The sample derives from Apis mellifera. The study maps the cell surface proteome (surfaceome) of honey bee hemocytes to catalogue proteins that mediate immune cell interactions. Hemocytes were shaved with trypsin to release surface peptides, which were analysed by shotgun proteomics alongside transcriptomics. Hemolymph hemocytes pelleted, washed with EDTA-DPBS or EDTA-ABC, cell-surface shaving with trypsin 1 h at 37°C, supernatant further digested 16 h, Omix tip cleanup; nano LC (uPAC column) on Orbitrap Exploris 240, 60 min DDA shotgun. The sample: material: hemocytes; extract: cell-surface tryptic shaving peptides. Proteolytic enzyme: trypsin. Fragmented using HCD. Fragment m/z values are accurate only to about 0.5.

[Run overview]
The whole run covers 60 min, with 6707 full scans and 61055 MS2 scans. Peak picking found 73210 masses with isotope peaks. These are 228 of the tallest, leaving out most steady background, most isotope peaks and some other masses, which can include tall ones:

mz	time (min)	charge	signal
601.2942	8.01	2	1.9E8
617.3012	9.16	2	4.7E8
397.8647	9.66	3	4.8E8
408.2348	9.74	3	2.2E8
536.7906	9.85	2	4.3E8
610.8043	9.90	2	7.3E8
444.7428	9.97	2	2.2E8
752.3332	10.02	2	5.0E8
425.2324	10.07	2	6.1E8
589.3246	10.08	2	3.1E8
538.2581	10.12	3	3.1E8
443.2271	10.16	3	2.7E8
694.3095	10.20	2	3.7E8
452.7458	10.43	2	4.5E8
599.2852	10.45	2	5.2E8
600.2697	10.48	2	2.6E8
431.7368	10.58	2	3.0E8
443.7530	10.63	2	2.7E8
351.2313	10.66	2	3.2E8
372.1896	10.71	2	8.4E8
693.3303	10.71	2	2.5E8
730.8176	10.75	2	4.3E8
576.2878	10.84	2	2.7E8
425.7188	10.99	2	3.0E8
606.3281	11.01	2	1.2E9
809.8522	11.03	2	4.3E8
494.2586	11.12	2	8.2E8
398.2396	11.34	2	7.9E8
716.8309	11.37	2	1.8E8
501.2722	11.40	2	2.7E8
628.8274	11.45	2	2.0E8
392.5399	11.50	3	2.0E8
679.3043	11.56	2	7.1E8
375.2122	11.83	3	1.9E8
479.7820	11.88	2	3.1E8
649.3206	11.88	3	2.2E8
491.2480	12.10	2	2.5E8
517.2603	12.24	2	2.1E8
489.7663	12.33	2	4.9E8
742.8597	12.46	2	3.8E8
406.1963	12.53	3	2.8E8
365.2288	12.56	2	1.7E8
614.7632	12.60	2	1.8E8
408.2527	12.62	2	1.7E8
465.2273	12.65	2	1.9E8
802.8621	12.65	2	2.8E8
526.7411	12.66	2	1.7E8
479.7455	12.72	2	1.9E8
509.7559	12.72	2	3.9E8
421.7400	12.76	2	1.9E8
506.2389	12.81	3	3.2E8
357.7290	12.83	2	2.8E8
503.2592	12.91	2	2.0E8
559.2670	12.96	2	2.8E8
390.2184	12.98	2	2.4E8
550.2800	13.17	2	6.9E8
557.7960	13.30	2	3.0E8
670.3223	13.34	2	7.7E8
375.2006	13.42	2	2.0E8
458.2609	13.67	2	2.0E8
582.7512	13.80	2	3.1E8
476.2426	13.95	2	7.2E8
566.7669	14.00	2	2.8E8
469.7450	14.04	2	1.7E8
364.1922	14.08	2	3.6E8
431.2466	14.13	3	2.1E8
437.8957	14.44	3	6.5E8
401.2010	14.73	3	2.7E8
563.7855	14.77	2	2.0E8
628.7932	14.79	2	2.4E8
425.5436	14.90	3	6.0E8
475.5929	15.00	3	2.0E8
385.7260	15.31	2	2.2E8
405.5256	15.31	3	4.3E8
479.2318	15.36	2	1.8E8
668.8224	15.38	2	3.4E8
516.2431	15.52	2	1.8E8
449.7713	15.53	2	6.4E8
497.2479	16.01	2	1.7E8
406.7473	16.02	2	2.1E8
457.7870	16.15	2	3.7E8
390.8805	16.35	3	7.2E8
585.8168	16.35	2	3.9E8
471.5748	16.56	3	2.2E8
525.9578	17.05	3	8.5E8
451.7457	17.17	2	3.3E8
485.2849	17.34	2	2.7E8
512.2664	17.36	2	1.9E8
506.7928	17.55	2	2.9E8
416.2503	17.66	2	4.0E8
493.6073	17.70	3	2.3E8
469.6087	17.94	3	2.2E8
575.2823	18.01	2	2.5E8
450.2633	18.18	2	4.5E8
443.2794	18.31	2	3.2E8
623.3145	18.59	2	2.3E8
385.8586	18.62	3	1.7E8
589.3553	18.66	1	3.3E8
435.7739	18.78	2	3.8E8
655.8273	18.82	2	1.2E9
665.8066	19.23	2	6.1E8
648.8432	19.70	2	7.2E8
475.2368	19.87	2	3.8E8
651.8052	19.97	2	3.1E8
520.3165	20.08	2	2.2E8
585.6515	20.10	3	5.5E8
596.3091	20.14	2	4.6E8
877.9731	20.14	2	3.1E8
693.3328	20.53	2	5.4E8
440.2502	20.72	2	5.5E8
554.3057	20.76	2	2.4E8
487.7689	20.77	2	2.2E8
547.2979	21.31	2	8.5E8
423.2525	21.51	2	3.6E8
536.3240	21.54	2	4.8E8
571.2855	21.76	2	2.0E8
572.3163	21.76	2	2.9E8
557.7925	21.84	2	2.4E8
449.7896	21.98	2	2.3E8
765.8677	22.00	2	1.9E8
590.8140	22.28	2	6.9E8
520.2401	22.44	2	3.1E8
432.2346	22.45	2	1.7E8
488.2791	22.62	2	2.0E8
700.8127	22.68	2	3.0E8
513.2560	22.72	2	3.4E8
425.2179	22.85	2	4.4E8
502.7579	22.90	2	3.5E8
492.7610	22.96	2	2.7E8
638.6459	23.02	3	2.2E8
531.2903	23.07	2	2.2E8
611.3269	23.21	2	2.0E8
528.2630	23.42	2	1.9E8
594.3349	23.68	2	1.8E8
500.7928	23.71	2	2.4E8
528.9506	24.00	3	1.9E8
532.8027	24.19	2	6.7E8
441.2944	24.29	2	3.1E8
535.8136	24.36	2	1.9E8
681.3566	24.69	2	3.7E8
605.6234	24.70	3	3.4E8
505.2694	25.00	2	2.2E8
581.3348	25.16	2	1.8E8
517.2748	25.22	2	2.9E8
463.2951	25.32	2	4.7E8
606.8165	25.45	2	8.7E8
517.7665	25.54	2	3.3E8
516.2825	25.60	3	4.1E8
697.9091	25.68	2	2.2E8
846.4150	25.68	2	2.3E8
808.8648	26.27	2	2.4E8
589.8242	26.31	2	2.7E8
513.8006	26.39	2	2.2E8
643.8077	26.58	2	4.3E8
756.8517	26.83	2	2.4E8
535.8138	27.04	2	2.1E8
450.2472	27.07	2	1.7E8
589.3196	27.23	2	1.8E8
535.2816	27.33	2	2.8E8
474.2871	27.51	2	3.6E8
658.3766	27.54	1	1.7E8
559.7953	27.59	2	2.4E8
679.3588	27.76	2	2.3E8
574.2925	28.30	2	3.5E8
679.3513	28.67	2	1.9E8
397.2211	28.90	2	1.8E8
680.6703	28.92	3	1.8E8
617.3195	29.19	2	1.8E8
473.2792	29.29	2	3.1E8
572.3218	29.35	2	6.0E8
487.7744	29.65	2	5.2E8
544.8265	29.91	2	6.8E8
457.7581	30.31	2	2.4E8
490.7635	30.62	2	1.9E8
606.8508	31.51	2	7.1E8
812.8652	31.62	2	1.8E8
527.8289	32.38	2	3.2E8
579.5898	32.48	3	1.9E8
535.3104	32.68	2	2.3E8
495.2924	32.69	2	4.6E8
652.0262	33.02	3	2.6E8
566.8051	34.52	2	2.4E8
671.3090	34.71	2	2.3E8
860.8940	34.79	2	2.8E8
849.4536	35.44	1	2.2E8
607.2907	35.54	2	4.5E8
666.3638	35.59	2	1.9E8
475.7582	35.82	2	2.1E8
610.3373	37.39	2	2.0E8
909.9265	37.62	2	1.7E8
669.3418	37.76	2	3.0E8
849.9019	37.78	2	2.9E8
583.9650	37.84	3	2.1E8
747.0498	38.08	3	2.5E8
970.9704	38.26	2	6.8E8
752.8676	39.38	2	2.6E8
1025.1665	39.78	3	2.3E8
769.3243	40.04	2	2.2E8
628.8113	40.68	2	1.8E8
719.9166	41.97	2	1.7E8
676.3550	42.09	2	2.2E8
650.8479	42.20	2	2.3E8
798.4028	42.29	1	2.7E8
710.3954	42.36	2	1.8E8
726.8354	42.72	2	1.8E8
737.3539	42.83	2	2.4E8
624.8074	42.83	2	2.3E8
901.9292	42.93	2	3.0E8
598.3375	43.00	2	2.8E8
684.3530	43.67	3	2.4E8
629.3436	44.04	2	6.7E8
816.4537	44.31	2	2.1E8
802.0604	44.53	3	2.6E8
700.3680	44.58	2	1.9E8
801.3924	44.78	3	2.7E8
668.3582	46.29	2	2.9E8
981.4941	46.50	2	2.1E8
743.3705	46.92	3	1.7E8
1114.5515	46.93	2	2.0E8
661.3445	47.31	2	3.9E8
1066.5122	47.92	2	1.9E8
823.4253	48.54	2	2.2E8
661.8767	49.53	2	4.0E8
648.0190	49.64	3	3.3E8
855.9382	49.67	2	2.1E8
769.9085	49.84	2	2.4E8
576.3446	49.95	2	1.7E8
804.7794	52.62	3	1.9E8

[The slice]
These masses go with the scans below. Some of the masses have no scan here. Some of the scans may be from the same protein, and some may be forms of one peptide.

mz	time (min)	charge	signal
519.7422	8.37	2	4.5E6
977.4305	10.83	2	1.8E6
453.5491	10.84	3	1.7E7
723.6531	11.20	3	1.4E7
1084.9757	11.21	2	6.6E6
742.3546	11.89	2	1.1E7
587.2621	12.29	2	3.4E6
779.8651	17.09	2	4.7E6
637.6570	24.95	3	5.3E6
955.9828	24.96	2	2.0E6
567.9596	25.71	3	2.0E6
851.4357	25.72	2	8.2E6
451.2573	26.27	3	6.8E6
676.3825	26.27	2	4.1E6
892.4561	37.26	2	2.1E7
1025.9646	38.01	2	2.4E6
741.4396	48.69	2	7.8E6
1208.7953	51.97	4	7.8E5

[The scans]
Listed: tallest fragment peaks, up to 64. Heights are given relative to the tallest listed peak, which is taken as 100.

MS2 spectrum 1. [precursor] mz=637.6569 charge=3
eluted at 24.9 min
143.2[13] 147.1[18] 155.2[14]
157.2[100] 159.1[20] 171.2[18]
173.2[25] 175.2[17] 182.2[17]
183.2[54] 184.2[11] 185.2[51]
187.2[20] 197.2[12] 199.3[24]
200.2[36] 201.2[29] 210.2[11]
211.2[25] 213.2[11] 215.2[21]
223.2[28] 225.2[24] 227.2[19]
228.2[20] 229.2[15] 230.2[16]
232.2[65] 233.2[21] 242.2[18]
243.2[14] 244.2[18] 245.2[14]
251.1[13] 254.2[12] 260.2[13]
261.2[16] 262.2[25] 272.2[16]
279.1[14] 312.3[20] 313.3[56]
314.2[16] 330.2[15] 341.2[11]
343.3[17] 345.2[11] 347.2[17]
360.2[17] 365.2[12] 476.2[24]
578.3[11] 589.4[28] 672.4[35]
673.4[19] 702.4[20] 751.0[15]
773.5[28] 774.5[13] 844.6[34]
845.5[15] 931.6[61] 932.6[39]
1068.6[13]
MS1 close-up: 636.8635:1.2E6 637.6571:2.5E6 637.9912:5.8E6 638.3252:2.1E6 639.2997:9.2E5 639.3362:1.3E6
Labelled peaks: y1 +R = 175.2, y2 +G = 232.2, y3 +D = 347.2, y4 +E = 476.2, y5 +L = 589.4, y6 +L = 702.4, y7 +A = 773.5, y8 +A = 844.6, y9 +S = 931.6, y10 +H = 1068.6, y11^2 +S = 578.3, b2 +AI = 185.2, b3 +Q = 313.3, y2-NH3 = 215.2, y3-NH3 = 330.2, a2 or y1-H2O = 157.2, y7 13C = 774.5, y8 13C = 845.5, y9 13C = 932.6
Candidates:
* AIQVTAGDSHSAALLEDGR (prob. 0.99)
Source protein: Regulator of chromosome condensation (RCC1, A0A7M6UWD5)

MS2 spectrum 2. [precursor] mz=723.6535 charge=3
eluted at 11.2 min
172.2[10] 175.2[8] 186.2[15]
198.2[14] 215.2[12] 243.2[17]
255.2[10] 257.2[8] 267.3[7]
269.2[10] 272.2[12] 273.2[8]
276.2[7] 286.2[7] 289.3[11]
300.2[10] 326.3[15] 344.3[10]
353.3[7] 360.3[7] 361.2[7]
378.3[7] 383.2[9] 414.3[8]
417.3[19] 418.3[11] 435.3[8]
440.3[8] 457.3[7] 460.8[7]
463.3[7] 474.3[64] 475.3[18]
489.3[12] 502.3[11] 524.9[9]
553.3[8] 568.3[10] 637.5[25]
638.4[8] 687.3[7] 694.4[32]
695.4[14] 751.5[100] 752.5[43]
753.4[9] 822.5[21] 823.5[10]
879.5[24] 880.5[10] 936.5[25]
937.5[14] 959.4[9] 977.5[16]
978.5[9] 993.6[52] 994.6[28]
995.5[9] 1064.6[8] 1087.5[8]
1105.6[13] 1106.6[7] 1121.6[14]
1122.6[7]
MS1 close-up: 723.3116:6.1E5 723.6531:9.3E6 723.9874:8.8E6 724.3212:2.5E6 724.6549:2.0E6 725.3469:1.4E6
Labelled peaks: y1 +R = 175.2, y3 +GG = 289.3, y4 +A = 360.3, y5 +G = 417.3, y6 +G = 474.3, y7 +Y = 637.5, y8 +G = 694.4, y9 +G = 751.5, y10 +A = 822.5, y11 +G = 879.5, y12 +G = 936.5, y13 +G = 993.6, y14 +A = 1064.6, y15 +G = 1121.6, b5 = 344.3, b13^2 = 460.8, b15^2 +GA = 524.9, b16 +G = 1105.6, b16^2 = 553.3, y2-NH3 = 215.2, y3-NH3 = 272.2, y6-NH3 = 457.3, b3-H2O = 198.2, b4-H2O = 255.2, b5-H2O = 326.3, b6-H2O = 383.2, b9-H2O = 568.3, b14-H2O = 959.4, b16-H2O = 1087.5, b14 or y27^2 = 977.5, y6 13C = 475.3, y7 13C = 638.4, y8 13C = 695.4, y9 13C = 752.5, y10 13C = 823.5, y11 13C = 880.5, y12 13C = 937.5, y13 13C = 994.6, b16 13C = 1106.6, y15 13C = 1122.6
Candidates:
* GSAGAGGGAGGYGGAGAGGGAGGYGGAGGR (prob. 0.99)
Source protein: Glycine-rich cell wall structural protein 1 isoform X1 (LOC552459, A0A7M7LT60)

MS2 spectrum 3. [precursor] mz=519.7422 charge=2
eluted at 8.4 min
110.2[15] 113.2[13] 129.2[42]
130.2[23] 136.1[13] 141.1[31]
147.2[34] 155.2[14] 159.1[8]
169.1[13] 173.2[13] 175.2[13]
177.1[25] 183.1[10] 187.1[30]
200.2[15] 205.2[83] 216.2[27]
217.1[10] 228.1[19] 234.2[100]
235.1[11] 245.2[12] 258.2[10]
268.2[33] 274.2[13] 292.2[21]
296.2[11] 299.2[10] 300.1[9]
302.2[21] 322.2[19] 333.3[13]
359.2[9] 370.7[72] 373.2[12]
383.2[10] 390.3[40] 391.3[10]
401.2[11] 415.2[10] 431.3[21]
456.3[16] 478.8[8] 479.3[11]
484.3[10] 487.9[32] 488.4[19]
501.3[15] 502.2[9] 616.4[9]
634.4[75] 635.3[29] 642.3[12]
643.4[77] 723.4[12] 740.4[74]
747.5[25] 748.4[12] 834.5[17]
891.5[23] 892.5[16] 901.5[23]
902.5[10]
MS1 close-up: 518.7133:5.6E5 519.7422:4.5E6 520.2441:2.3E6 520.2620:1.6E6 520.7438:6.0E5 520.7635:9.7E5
Labelled peaks: y1 +K = 147.2, y2 +S = 234.2, y3 +V = 333.3, y4 +G = 390.3, y6 +DE = 634.4, y7 +I = 747.5, y8 +S = 834.5, y9 +G = 891.5, b2 +M[Oxidation]G = 205.2, b3 +S = 292.2, y1-H2O = 129.2, y2-H2O = 216.2, y5-H2O = 501.3, y6-H2O = 616.4, b2-H2O = 187.1, b3-H2O = 274.2, a2 = 177.1, y4 13C = 391.3, y6 13C = 635.3, y7 13C = 748.4
Candidates:
* M[Oxidation]GSIDEGVSK (prob. 0.99)
Source protein: Glycine-rich cell wall structural protein 1 isoform X1 (LOC552459, A0A7M7LT60)

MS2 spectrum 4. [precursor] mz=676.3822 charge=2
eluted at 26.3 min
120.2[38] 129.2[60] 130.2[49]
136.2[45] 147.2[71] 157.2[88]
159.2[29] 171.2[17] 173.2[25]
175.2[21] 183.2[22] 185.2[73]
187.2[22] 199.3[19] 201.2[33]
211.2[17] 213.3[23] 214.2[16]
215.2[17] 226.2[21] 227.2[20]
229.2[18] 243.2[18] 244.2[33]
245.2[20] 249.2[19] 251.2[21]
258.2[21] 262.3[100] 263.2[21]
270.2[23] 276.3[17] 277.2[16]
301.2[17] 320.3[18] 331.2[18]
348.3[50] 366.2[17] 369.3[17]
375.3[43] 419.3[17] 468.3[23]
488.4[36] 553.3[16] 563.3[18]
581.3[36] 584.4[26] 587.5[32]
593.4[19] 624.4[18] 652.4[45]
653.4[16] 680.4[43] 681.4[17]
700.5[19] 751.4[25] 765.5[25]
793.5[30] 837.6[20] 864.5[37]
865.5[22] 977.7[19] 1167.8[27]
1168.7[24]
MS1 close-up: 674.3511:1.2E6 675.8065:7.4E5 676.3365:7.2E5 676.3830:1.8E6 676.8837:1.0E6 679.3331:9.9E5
Labelled peaks: y1 +K = 147.2, y2 +D = 262.3, y3 +L = 375.3, y4 +L = 488.4, y5 +V = 587.5, y6 +L = 700.5, y7 +H = 837.6, y7^2 = 419.3, y11 = 1167.8, y11^2 = 584.4, b2 +IA = 185.2, b7 = 652.4, b8 +L = 765.5, b9 +V = 864.5, b10 +L = 977.7, y1-H2O = 129.2, a2 = 157.2, a3 = 244.2, a4 = 301.2, a7 = 624.4, b7 13C = 653.4, b9 13C = 865.5, y11 13C = 1168.7
Candidates:
* IASGADHLVLLDK (prob. 0.99)
Source protein: Regulator of chromosome condensation (RCC1, A0A7M6UWD5)

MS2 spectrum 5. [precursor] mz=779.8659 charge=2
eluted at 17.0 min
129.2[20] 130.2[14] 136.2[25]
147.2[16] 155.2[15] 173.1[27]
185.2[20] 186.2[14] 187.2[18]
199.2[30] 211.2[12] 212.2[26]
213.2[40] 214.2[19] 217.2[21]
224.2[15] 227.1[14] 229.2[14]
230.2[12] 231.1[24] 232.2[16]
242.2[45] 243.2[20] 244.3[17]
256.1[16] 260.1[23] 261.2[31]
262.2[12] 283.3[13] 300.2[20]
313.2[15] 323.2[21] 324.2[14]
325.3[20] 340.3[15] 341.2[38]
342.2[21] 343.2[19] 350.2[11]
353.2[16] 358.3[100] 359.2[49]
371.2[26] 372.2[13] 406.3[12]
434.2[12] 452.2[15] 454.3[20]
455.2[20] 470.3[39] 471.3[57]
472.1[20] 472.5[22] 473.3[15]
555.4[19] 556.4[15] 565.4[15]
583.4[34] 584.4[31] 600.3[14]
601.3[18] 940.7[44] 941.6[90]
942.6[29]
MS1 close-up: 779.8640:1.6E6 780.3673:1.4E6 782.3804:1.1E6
Labelled peaks: y1 +K = 147.2, y2 +N = 261.2, y3 +P = 358.3, y4 +L = 471.3, y5 +E = 600.3, y9 = 940.7, b2 +DG = 173.1, b3 +S = 260.1, y3-H2O = 340.3, y3-NH3 = 341.2, y4-NH3 = 454.3, y5-NH3 = 583.4, b2-H2O = 155.2, b4-H2O = 371.2, b6-H2O = 601.3
Candidates:
* DGSETEPGSVELPNK (prob. 0.99)
Source protein: Regulator of chromosome condensation (RCC1, A0A7M6UWD5)

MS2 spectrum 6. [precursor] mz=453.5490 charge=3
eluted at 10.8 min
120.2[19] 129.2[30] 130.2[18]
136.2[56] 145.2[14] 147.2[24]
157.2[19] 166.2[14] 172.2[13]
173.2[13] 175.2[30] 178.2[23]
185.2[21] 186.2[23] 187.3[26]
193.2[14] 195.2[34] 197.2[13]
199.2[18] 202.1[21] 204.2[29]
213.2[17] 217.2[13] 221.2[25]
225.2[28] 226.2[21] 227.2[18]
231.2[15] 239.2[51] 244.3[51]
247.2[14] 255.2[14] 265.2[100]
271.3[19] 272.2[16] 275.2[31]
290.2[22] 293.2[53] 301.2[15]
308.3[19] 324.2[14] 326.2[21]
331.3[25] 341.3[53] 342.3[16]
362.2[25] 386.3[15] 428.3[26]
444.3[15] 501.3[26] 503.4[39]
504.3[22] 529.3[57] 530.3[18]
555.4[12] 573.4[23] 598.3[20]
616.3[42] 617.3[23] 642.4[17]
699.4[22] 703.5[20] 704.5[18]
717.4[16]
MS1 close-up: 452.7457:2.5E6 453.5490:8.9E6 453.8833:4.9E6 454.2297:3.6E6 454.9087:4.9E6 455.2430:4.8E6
Labelled peaks: y1 +K = 147.2, y2 +G = 204.2, y3 +H = 341.3, y4 +S = 428.3, y5 +T = 529.3, y5^2 = 265.2, y6 +L = 642.4, b2 +HT = 239.2, b3 +F = 386.3, b4 +D = 501.3, b5 +D = 616.3, b6 +T = 717.4, y1-H2O = 129.2, y2-H2O = 186.2, y3-NH3 = 324.2, b6-H2O = 699.4, y5 13C = 530.3
Candidates:
* HTFDDTLTSHGK (prob. 0.99)
Source protein: Glycine-rich cell wall structural protein 1 isoform X1 (LOC552459, A0A7M7LT60)

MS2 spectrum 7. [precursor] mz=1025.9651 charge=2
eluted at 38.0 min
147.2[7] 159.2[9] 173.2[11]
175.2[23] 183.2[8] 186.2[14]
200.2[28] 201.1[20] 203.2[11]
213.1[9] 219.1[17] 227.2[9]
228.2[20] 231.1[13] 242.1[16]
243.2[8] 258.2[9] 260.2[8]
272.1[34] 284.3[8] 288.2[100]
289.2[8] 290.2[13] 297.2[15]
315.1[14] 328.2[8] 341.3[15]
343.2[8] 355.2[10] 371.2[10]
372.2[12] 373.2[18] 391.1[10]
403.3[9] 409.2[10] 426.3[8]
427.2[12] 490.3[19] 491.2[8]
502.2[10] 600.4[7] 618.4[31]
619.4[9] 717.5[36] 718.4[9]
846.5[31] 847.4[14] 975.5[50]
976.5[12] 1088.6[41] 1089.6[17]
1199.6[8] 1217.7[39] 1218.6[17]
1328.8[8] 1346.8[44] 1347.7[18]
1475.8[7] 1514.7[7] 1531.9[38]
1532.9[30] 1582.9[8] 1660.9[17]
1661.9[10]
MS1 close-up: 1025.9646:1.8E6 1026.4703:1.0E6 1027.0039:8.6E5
Labelled peaks: y1 +R = 175.2, y2 +L = 288.2, y3 +D = 403.3, y4 +S = 490.3, y5 +Q = 618.4, y6 +V = 717.5, y7 +E = 846.5, y8 +E = 975.5, y9 +L = 1088.6, y10 +E = 1217.7, y11 +E = 1346.8, y13 +GQ = 1531.9, y14 +E = 1660.9, b2 +MS = 219.1, b3 +A = 290.2, b4 +T = 391.1, y10-H2O = 1199.6, y11-H2O = 1328.8, y13-NH3 = 1514.7, b3-H2O = 272.1, b4-H2O = 373.2, b5-H2O = 502.2, y4 13C = 491.2, y5 13C = 619.4, y6 13C = 718.4, y7 13C = 847.4, y8 13C = 976.5, y9 13C = 1089.6, y10 13C = 1218.6, y11 13C = 1347.7, y13 13C = 1532.9, y14 13C = 1661.9
Candidates:
* MSATEGQEELEEVQSDLR (prob. 0.99)
Source protein: GDT1 family protein (LOC551441, A0A7M7TFP4)

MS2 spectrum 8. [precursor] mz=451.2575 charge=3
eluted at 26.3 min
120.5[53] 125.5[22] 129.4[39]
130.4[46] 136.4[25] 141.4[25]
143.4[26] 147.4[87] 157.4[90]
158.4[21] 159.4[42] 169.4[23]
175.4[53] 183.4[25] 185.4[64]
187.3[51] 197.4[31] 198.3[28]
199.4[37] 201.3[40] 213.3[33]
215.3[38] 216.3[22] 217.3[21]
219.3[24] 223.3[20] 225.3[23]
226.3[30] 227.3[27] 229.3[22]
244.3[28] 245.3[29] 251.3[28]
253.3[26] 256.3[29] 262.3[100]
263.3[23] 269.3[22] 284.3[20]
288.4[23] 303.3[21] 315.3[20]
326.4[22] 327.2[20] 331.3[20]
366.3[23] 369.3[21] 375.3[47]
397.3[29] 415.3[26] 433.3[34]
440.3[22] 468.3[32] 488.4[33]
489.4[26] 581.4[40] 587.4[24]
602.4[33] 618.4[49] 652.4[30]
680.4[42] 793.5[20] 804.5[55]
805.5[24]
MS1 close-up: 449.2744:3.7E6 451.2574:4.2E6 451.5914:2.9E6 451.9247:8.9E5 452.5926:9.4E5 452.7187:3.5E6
The same neutral mass as scan 4, in a different charge state and at about the same time. Shared peaks include that scan's b2, b7, y1, y2, y3, y4 and y5.
Labelled peaks: y1 +K = 147.4, y2 +D = 262.3, y3 +L = 375.3, y4 +L = 488.4, y5 +V = 587.4, b2 +IA = 185.4, b7 = 652.4, a2 = 157.4, a3 or y2-H2O = 244.3
Candidates:
* IASGADHLVLLDK (prob. 0.99)
Source protein: Regulator of chromosome condensation (RCC1, A0A7M6UWD5)

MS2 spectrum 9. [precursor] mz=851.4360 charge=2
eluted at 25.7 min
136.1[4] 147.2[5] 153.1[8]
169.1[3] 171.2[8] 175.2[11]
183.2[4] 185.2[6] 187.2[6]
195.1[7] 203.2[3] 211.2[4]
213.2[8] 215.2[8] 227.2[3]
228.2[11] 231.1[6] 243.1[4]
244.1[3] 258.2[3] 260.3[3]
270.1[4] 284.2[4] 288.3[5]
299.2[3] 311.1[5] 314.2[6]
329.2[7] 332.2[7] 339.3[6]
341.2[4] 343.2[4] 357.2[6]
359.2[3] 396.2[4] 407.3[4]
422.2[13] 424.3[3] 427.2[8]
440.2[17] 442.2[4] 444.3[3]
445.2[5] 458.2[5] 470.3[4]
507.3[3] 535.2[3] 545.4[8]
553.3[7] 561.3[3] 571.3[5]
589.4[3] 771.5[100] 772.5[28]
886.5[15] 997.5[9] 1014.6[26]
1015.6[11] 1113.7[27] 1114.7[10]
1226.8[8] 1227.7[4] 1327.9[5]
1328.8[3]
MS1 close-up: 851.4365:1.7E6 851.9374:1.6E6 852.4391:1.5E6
Labelled peaks: y1 +R = 175.2, y2 +I = 288.3, y4 +GV = 444.3, y5 +T = 545.4, y7 +PE = 771.5, y8 +D = 886.5, y9 +Q = 1014.6, y10 +V = 1113.7, y11 +L = 1226.8, y12 +T = 1327.9, b2 +ET = 231.1, b6 = 589.4, y9-NH3 = 997.5, b2-H2O = 213.2, b3-H2O = 270.1, b4-H2O = 357.2, b5-H2O = 458.2, b6-H2O = 571.3, a2 = 203.2, a3 = 260.3, a6 = 561.3, y7 13C = 772.5, y9 13C = 1015.6, y10 13C = 1114.7, y11 13C = 1227.7, y12 13C = 1328.8
Candidates:
* ETGSTLVQDPETGVIR (prob. 0.99)
Source protein: GDT1 family protein (LOC551441, A0A7M7TFP4)

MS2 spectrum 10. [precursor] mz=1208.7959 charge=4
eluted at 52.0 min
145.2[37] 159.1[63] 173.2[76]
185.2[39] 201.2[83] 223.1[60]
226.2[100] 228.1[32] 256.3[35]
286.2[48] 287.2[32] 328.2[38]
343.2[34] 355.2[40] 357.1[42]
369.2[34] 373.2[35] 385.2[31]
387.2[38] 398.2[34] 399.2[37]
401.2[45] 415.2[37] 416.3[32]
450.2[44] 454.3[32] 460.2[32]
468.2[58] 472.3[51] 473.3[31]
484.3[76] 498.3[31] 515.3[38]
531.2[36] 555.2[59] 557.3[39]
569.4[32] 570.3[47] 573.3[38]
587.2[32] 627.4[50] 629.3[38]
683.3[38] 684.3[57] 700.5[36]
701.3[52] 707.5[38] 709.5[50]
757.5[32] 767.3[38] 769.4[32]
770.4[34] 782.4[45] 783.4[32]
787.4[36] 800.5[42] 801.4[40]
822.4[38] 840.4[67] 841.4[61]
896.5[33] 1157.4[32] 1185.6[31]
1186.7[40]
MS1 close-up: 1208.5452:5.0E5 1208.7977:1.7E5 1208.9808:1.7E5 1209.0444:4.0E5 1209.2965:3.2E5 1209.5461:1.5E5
Labelled peaks: nothing assigned
Candidates: no peptide assigned

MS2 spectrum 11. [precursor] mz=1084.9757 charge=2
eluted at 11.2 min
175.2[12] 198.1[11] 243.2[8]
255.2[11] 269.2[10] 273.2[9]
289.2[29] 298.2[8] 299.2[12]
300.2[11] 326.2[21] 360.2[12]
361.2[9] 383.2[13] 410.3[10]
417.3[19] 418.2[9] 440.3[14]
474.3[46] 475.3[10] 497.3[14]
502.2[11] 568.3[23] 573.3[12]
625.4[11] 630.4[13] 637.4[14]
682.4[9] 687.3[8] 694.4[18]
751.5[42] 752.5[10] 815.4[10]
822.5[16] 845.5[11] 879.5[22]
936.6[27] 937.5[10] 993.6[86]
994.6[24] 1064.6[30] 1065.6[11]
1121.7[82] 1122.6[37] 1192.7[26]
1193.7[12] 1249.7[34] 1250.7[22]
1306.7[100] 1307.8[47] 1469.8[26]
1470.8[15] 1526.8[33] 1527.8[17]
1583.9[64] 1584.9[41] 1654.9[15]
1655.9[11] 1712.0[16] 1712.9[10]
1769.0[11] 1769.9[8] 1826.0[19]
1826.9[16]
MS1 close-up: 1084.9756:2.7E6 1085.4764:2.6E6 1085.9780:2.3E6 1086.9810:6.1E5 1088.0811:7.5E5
Same neutral mass as scan 2, in a different charge state and at about the same time. Recurring here: that scan's y8, y9, y10, y11, y12, y13, y14 and y15.
Labelled peaks: y1 +R = 175.2, y3 +GG = 289.2, y4 +A = 360.2, y5 +G = 417.3, y6 +G = 474.3, y7 +Y = 637.4, y8 +G = 694.4, y9 +G = 751.5, y10 +A = 822.5, y11 +G = 879.5, y12 +G = 936.6, y13 +G = 993.6, y14 +A = 1064.6, y15 +G = 1121.7, y16 +A = 1192.7, y17 +G = 1249.7, y18 +G = 1306.7, y19 +Y = 1469.8, y20 +G = 1526.8, y21 +G = 1583.9, y22 +A = 1654.9, y23 +G = 1712.0, y24 +G = 1769.0, y25 +G = 1826.0, b4 = 273.2, b3-H2O = 198.1, b4-H2O = 255.2, b5-H2O = 326.2, b6-H2O = 383.2, b7-H2O = 440.3, b8-H2O = 497.3, b9-H2O = 568.3, b10-H2O = 625.4, b11-H2O = 682.4, b12-H2O = 845.5, y6 13C = 475.3, y9 13C = 752.5, y12 13C = 937.5, y13 13C = 994.6, y14 13C = 1065.6, y15 13C = 1122.6, y16 13C = 1193.7, y17 13C = 1250.7, y18 13C = 1307.8, y19 13C = 1470.8, y20 13C = 1527.8, y21 13C = 1584.9, y22 13C = 1655.9, y23 13C = 1712.9, y24 13C = 1769.9, y25 13C = 1826.9
Candidates:
* GSAGAGGGAGGYGGAGAGGGAGGYGGAGGR (prob. 0.99)
Source protein: Glycine-rich cell wall structural protein 1 isoform X1 (LOC552459, A0A7M7LT60)

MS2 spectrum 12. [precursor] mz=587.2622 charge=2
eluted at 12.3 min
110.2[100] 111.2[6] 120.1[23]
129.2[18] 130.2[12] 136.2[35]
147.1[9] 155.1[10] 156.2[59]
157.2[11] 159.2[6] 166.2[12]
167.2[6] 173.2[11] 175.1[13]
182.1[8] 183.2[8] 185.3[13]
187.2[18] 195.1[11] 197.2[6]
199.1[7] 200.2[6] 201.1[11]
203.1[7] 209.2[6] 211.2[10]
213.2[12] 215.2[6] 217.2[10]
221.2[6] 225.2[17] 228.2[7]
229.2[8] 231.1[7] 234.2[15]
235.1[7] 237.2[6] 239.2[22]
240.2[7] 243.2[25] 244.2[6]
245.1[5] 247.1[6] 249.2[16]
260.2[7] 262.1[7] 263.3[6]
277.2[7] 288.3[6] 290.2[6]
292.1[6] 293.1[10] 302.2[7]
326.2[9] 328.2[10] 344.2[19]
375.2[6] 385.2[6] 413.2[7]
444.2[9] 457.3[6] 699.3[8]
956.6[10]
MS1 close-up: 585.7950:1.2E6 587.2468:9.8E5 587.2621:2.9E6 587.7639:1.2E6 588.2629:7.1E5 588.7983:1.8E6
Compared with scan 6, this peptide measures about 185.12 Da lighter. Shared peaks include scan 6's b2. Moved by the same mass: that scan's y3 to 156.2 (y1 here), y4 to 243.2 (y2 here), y5 to 344.2 (y3 here), y6 to 457.3 (y4 here).
Labelled peaks: y1 +H = 156.2, y2 +S = 243.2, y3 +T = 344.2, y4 +L = 457.3, b2 +HT = 239.2, y2-H2O = 225.2, y3-H2O = 326.2, b2-H2O = 221.2, b6-H2O = 699.3, a2 = 211.2, imm(F) = 120.1
Candidates:
* HTFDDTLTSH (prob. 0.99)
Source protein: Glycine-rich cell wall structural protein 1 isoform X1 (LOC552459, A0A7M7LT60)

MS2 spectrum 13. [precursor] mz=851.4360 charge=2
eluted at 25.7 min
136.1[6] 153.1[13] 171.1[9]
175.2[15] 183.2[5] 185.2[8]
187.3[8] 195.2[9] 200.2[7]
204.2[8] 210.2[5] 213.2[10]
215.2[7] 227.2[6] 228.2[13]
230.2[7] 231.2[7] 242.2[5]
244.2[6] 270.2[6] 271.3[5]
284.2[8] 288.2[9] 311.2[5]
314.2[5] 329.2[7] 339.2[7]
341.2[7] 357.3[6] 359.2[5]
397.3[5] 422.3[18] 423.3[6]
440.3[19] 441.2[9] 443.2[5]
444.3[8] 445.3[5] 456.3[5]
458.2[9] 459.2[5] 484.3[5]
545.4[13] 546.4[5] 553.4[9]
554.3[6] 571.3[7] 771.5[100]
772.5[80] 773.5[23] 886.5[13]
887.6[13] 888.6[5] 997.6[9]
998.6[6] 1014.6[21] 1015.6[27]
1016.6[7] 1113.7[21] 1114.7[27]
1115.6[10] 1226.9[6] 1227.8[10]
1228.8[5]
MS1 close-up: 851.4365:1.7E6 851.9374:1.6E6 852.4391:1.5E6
Same precursor as scan 9 and at about the same time. Recurring here: that scan's y1, y4, y5, y7, y8, y9, y10 and y11.
Labelled peaks: y1 +R = 175.2, y4 +GVI = 444.3, y5 +T = 545.4, y7 +PE = 771.5, y8 +D = 886.5, y9 +Q = 1014.6, y10 +V = 1113.7, y11 +L = 1226.9, b2 +ET = 231.2, y9-NH3 = 997.6, b2-H2O = 213.2, b3-H2O = 270.2, b4-H2O = 357.3, b5-H2O = 458.2, b6-H2O = 571.3, b3 or y2 = 288.2, y5 13C = 546.4, y9-NH3 13C = 998.6
Candidates:
* ETGSTLVQDPETGVIR (prob. 0.99)
Source protein: GDT1 family protein (LOC551441, A0A7M7TFP4)

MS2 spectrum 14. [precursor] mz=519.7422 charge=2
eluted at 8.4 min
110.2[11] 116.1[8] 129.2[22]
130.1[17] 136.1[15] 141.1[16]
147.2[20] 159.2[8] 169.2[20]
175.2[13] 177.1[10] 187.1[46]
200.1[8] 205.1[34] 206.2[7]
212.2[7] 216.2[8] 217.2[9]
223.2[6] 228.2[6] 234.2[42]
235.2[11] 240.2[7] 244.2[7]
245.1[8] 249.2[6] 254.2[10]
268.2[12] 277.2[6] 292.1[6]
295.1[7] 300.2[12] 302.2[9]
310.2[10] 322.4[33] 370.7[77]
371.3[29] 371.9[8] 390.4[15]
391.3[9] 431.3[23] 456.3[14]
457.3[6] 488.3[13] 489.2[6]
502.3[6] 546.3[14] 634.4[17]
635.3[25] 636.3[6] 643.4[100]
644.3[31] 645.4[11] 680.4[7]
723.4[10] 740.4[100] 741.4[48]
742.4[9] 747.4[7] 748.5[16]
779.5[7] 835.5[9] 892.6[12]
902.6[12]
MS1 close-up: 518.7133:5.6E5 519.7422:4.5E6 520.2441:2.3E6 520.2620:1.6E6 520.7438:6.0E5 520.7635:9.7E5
Same precursor as scan 3 and at about the same time. Shared peaks include that scan's b2, b3, y1, y2, y4, y6 and y7.
Labelled peaks: y1 +K = 147.2, y2 +S = 234.2, y4 +GV = 390.4, y6 +DE = 634.4, y7 +I = 747.4, b2 +M[Oxidation]G = 205.1, b3 +S = 292.1, y1-H2O = 129.2, y2-H2O = 216.2, y2-NH3 = 217.2, b2-H2O = 187.1, a2 = 177.1
Candidates:
* M[Oxidation]GSIDEGVSK (prob. 0.99)
Source protein: Glycine-rich cell wall structural protein 1 isoform X1 (LOC552459, A0A7M7LT60)

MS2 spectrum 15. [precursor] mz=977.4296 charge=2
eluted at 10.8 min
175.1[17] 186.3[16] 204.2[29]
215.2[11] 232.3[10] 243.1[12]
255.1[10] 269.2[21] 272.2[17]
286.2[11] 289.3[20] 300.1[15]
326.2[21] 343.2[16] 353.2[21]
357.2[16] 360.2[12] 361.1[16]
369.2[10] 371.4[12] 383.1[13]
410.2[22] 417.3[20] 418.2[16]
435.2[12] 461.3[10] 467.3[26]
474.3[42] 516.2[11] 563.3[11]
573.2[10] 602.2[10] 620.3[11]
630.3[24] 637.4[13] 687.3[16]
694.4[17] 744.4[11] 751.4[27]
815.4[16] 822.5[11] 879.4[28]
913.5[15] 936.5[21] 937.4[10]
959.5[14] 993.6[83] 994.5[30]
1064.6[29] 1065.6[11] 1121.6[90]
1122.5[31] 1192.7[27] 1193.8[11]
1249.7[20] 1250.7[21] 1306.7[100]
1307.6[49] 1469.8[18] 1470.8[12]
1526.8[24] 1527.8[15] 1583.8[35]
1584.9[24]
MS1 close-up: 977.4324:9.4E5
Against scan 11, the neutral mass is about 215.09 Da lighter. The peaks in common include that scan's y14, y15, y16, y17, y18, y19, y20 and y21.
Labelled peaks: y1 +R = 175.1, y2 +G = 232.3, y3 +G = 289.3, y4 +A = 360.2, y5 +G = 417.3, y6 +G = 474.3, y7 +Y = 637.4, y8 +G = 694.4, y9 +G = 751.4, y10 +A = 822.5, y11 +G = 879.4, y12 +G = 936.5, y13 +G = 993.6, y14 +A = 1064.6, y15 +G = 1121.6, y16 +A = 1192.7, y17 +G = 1249.7, y18 +G = 1306.7, y19 +Y = 1469.8, y20 +G = 1526.8, y21 +G = 1583.8, y25^2 = 913.5, b3 +GAG = 186.3, b4 +G = 243.1, b5 +G = 300.1, b6 +A = 371.4, b6-H2O = 353.2, b7-H2O = 410.2, b8-H2O = 467.3, b9-H2O = 630.3, b10-H2O = 687.3, b11-H2O = 744.4, b12-H2O = 815.4, a4 or y2-NH3 = 215.2, a5 or y3-NH3 = 272.2, a6 or y4-NH3 = 343.2, a9 or y7-NH3 = 620.3, y12 13C = 937.4, y13 13C = 994.5, y14 13C = 1065.6, y15 13C = 1122.5, y16 13C = 1193.8, y18 13C = 1307.6, y19 13C = 1470.8, y20 13C = 1527.8, y21 13C = 1584.9
Candidates:
* GAGGGAGGYGGAGAGGGAGGYGGAGGR (prob. 0.99)
Source protein: Glycine-rich cell wall structural protein 1 isoform X1 (LOC552459, A0A7M7LT60)

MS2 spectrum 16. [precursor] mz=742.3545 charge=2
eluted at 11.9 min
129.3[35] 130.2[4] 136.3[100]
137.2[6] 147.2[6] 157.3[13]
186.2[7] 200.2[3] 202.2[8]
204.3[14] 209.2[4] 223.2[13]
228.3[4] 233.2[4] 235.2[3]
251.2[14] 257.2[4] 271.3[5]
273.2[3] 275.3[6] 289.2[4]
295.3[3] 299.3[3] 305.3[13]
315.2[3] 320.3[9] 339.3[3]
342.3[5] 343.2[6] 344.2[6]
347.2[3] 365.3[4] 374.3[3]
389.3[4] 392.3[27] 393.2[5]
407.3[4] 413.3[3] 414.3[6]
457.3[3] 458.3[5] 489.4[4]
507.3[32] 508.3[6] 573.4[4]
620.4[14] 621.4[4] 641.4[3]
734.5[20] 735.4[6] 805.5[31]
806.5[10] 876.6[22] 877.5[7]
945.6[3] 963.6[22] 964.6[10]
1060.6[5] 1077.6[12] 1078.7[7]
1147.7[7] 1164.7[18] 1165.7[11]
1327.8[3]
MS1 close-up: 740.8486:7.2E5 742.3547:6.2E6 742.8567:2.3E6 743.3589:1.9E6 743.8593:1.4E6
Labelled peaks: y1 +K = 147.2, y2 +G = 204.3, y3 +T = 305.3, y4 +S = 392.3, y5 +D = 507.3, y6 +I = 620.4, y7 +N = 734.5, y8 +A = 805.5, y9 +A = 876.6, y10 +S = 963.6, y11 +N = 1077.6, y12 +S = 1164.7, y13 +Y = 1327.8, b2 +GV = 157.3, b3 +Y = 320.3, b4 +S = 407.3, y2-H2O = 186.2, y4-H2O = 374.3, y5-H2O = 489.4, y10-H2O = 945.6, y11-NH3 = 1060.6, y12-NH3 = 1147.7, b4-H2O = 389.3, a2 = 129.3, imm(Y) = 136.3, y4 13C = 393.2, y5 13C = 508.3, y6 13C = 621.4, y7 13C = 735.4, y8 13C = 806.5, y9 13C = 877.5, y10 13C = 964.6, y11 13C = 1078.7, y12 13C = 1165.7
Candidates:
* GVYSNSAANIDSTGK (prob. 0.99)
Source protein: Glycine-rich cell wall structural protein 1 isoform X1 (LOC552459, A0A7M7LT60)

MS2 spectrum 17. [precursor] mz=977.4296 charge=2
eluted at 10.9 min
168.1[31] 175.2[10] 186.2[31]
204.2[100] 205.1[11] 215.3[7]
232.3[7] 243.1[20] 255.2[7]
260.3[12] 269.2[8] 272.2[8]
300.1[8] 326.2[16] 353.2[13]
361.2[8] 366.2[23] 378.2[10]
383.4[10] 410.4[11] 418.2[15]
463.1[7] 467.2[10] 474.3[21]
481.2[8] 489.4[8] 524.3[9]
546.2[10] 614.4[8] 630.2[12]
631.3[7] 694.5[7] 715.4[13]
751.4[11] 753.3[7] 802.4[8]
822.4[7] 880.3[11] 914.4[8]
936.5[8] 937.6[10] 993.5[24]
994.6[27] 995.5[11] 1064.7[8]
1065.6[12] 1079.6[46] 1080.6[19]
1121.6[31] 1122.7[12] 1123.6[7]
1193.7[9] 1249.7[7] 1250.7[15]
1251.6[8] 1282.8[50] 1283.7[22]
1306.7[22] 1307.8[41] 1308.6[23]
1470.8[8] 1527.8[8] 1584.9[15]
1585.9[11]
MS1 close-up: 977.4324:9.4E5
Same precursor as scan 15 and at about the same time. Recurring here: that scan's y9, y10, y12, y13, y14, y15, y17 and y18.
Labelled peaks: y1 +R = 175.2, y2 +G = 232.3, y6 = 474.3, y8 +GY = 694.5, y9 +G = 751.4, y10 +A = 822.4, y12 +GG = 936.5, y13 +G = 993.5, y14 +A = 1064.7, y15 +G = 1121.6, y17 +GA = 1249.7, y18 +G = 1306.7, b3 +GAG = 186.2, b4 +G = 243.1, b5 +G = 300.1, b3-H2O = 168.1, b6-H2O = 353.2, b7-H2O = 410.4, b8-H2O = 467.2, b9-H2O = 630.2, y15 13C = 1122.7
Candidates:
* GAGGGAGGYGGAGAGGGAGGYGGAGGR (prob. 0.99)
Source protein: Glycine-rich cell wall structural protein 1 isoform X1 (LOC552459, A0A7M7LT60)

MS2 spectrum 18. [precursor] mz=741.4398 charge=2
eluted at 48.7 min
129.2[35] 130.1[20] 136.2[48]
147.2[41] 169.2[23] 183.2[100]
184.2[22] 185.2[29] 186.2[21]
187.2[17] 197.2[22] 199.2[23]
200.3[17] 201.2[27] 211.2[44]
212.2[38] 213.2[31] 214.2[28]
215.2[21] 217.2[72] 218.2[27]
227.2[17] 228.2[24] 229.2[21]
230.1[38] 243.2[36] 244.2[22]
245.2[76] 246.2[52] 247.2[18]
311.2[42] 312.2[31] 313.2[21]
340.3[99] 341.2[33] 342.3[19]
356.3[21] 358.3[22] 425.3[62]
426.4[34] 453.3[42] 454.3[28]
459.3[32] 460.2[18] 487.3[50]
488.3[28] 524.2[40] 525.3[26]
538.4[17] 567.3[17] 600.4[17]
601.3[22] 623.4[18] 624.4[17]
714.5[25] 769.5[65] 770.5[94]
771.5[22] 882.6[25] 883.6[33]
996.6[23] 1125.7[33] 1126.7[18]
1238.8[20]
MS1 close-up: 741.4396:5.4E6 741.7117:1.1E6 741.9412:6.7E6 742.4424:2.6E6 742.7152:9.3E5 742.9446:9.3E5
Labelled peaks: y1 +K = 147.2, y4 +NVV = 459.3, y7 +PNV = 769.5, y8 +L = 882.6, b2 +FP = 245.2, b3 +I = 358.3, b4 +E = 487.3, b5 +I = 600.4, y1-H2O = 129.2, y2-H2O = 228.2, b2-H2O = 227.2, b3-H2O = 340.3, a2 = 217.2
Candidates:
* FPIEILPNVNVVK (prob. 0.99)
Source protein: Regulator of chromosome condensation (RCC1, A0A7M6UWD5)

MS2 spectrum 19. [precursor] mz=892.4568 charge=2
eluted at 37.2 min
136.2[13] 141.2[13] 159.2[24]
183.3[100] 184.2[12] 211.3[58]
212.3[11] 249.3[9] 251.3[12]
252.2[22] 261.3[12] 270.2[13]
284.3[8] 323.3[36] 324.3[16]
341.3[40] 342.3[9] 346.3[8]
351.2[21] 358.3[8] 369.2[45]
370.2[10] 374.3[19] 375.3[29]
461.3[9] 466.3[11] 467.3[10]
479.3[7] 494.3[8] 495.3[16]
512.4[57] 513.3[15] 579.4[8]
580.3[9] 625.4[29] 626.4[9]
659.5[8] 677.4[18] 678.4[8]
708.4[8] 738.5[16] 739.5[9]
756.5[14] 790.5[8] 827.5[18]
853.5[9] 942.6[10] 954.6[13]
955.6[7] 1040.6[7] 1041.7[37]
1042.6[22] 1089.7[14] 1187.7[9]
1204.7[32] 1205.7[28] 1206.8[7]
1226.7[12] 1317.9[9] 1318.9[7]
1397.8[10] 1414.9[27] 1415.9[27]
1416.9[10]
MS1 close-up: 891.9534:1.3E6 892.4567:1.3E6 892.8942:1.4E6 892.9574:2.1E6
Labelled peaks: nothing assigned
Candidates: unknown

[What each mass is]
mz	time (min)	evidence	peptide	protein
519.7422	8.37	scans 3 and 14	M[Oxidation]GSIDEGVSK	Glycine-rich cell wall structural protein 1 isoform X1 (A0A7M7LT60)
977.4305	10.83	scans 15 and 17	GAGGGAGGYGGAGAGGGAGGYGGAGGR	Glycine-rich cell wall structural protein 1 isoform X1 (A0A7M7LT60)
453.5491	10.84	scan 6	HTFDDTLTSHGK	Glycine-rich cell wall structural protein 1 isoform X1 (A0A7M7LT60)
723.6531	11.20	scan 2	GSAGAGGGAGGYGGAGAGGGAGGYGGAGGR	Glycine-rich cell wall structural protein 1 isoform X1 (A0A7M7LT60)
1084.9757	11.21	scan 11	GSAGAGGGAGGYGGAGAGGGAGGYGGAGGR	Glycine-rich cell wall structural protein 1 isoform X1 (A0A7M7LT60)
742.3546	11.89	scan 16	GVYSNSAANIDSTGK	Glycine-rich cell wall structural protein 1 isoform X1 (A0A7M7LT60)
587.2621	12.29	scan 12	HTFDDTLTSH	Glycine-rich cell wall structural protein 1 isoform X1 (A0A7M7LT60)
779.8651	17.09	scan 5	DGSETEPGSVELPNK	RCC1
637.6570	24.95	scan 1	AIQVTAGDSHSAALLEDGR	RCC1
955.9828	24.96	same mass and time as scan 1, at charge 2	AIQVTAGDSHSAALLEDGR	RCC1
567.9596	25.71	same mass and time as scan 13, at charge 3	ETGSTLVQDPETGVIR	GDT1 family protein (A0A7M7TFP4)
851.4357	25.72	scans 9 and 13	ETGSTLVQDPETGVIR	GDT1 family protein (A0A7M7TFP4)
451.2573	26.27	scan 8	IASGADHLVLLDK	RCC1
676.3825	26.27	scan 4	IASGADHLVLLDK	RCC1
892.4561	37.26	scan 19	unlabelled	-
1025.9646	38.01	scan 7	MSATEGQEELEEVQSDLR	GDT1 family protein (A0A7M7TFP4)
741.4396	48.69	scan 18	FPIEILPNVNVVK	RCC1
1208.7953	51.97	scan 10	unlabelled	-

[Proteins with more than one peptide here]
- Scans 1, 4, 5, 8 and 18: 4 peptides of Regulator of chromosome condensation (RCC1, A0A7M6UWD5). These scans cover residues 114-147 and 171-196 of its 431 residues.
- Scans 2, 3, 6, 11, 12, 14, 15, 16 and 17: 6 peptides of Glycine-rich cell wall structural protein 1 isoform X1 (LOC552459, A0A7M7LT60). These scans cover residues 30-41, 251-280, 620-629 and 638-652 of its 663 residues.
- Scans 7, 9 and 13: 2 peptides of GDT1 family protein (LOC551441, A0A7M7TFP4). These scans cover residues 150-167 and 176-191 of its 293 residues.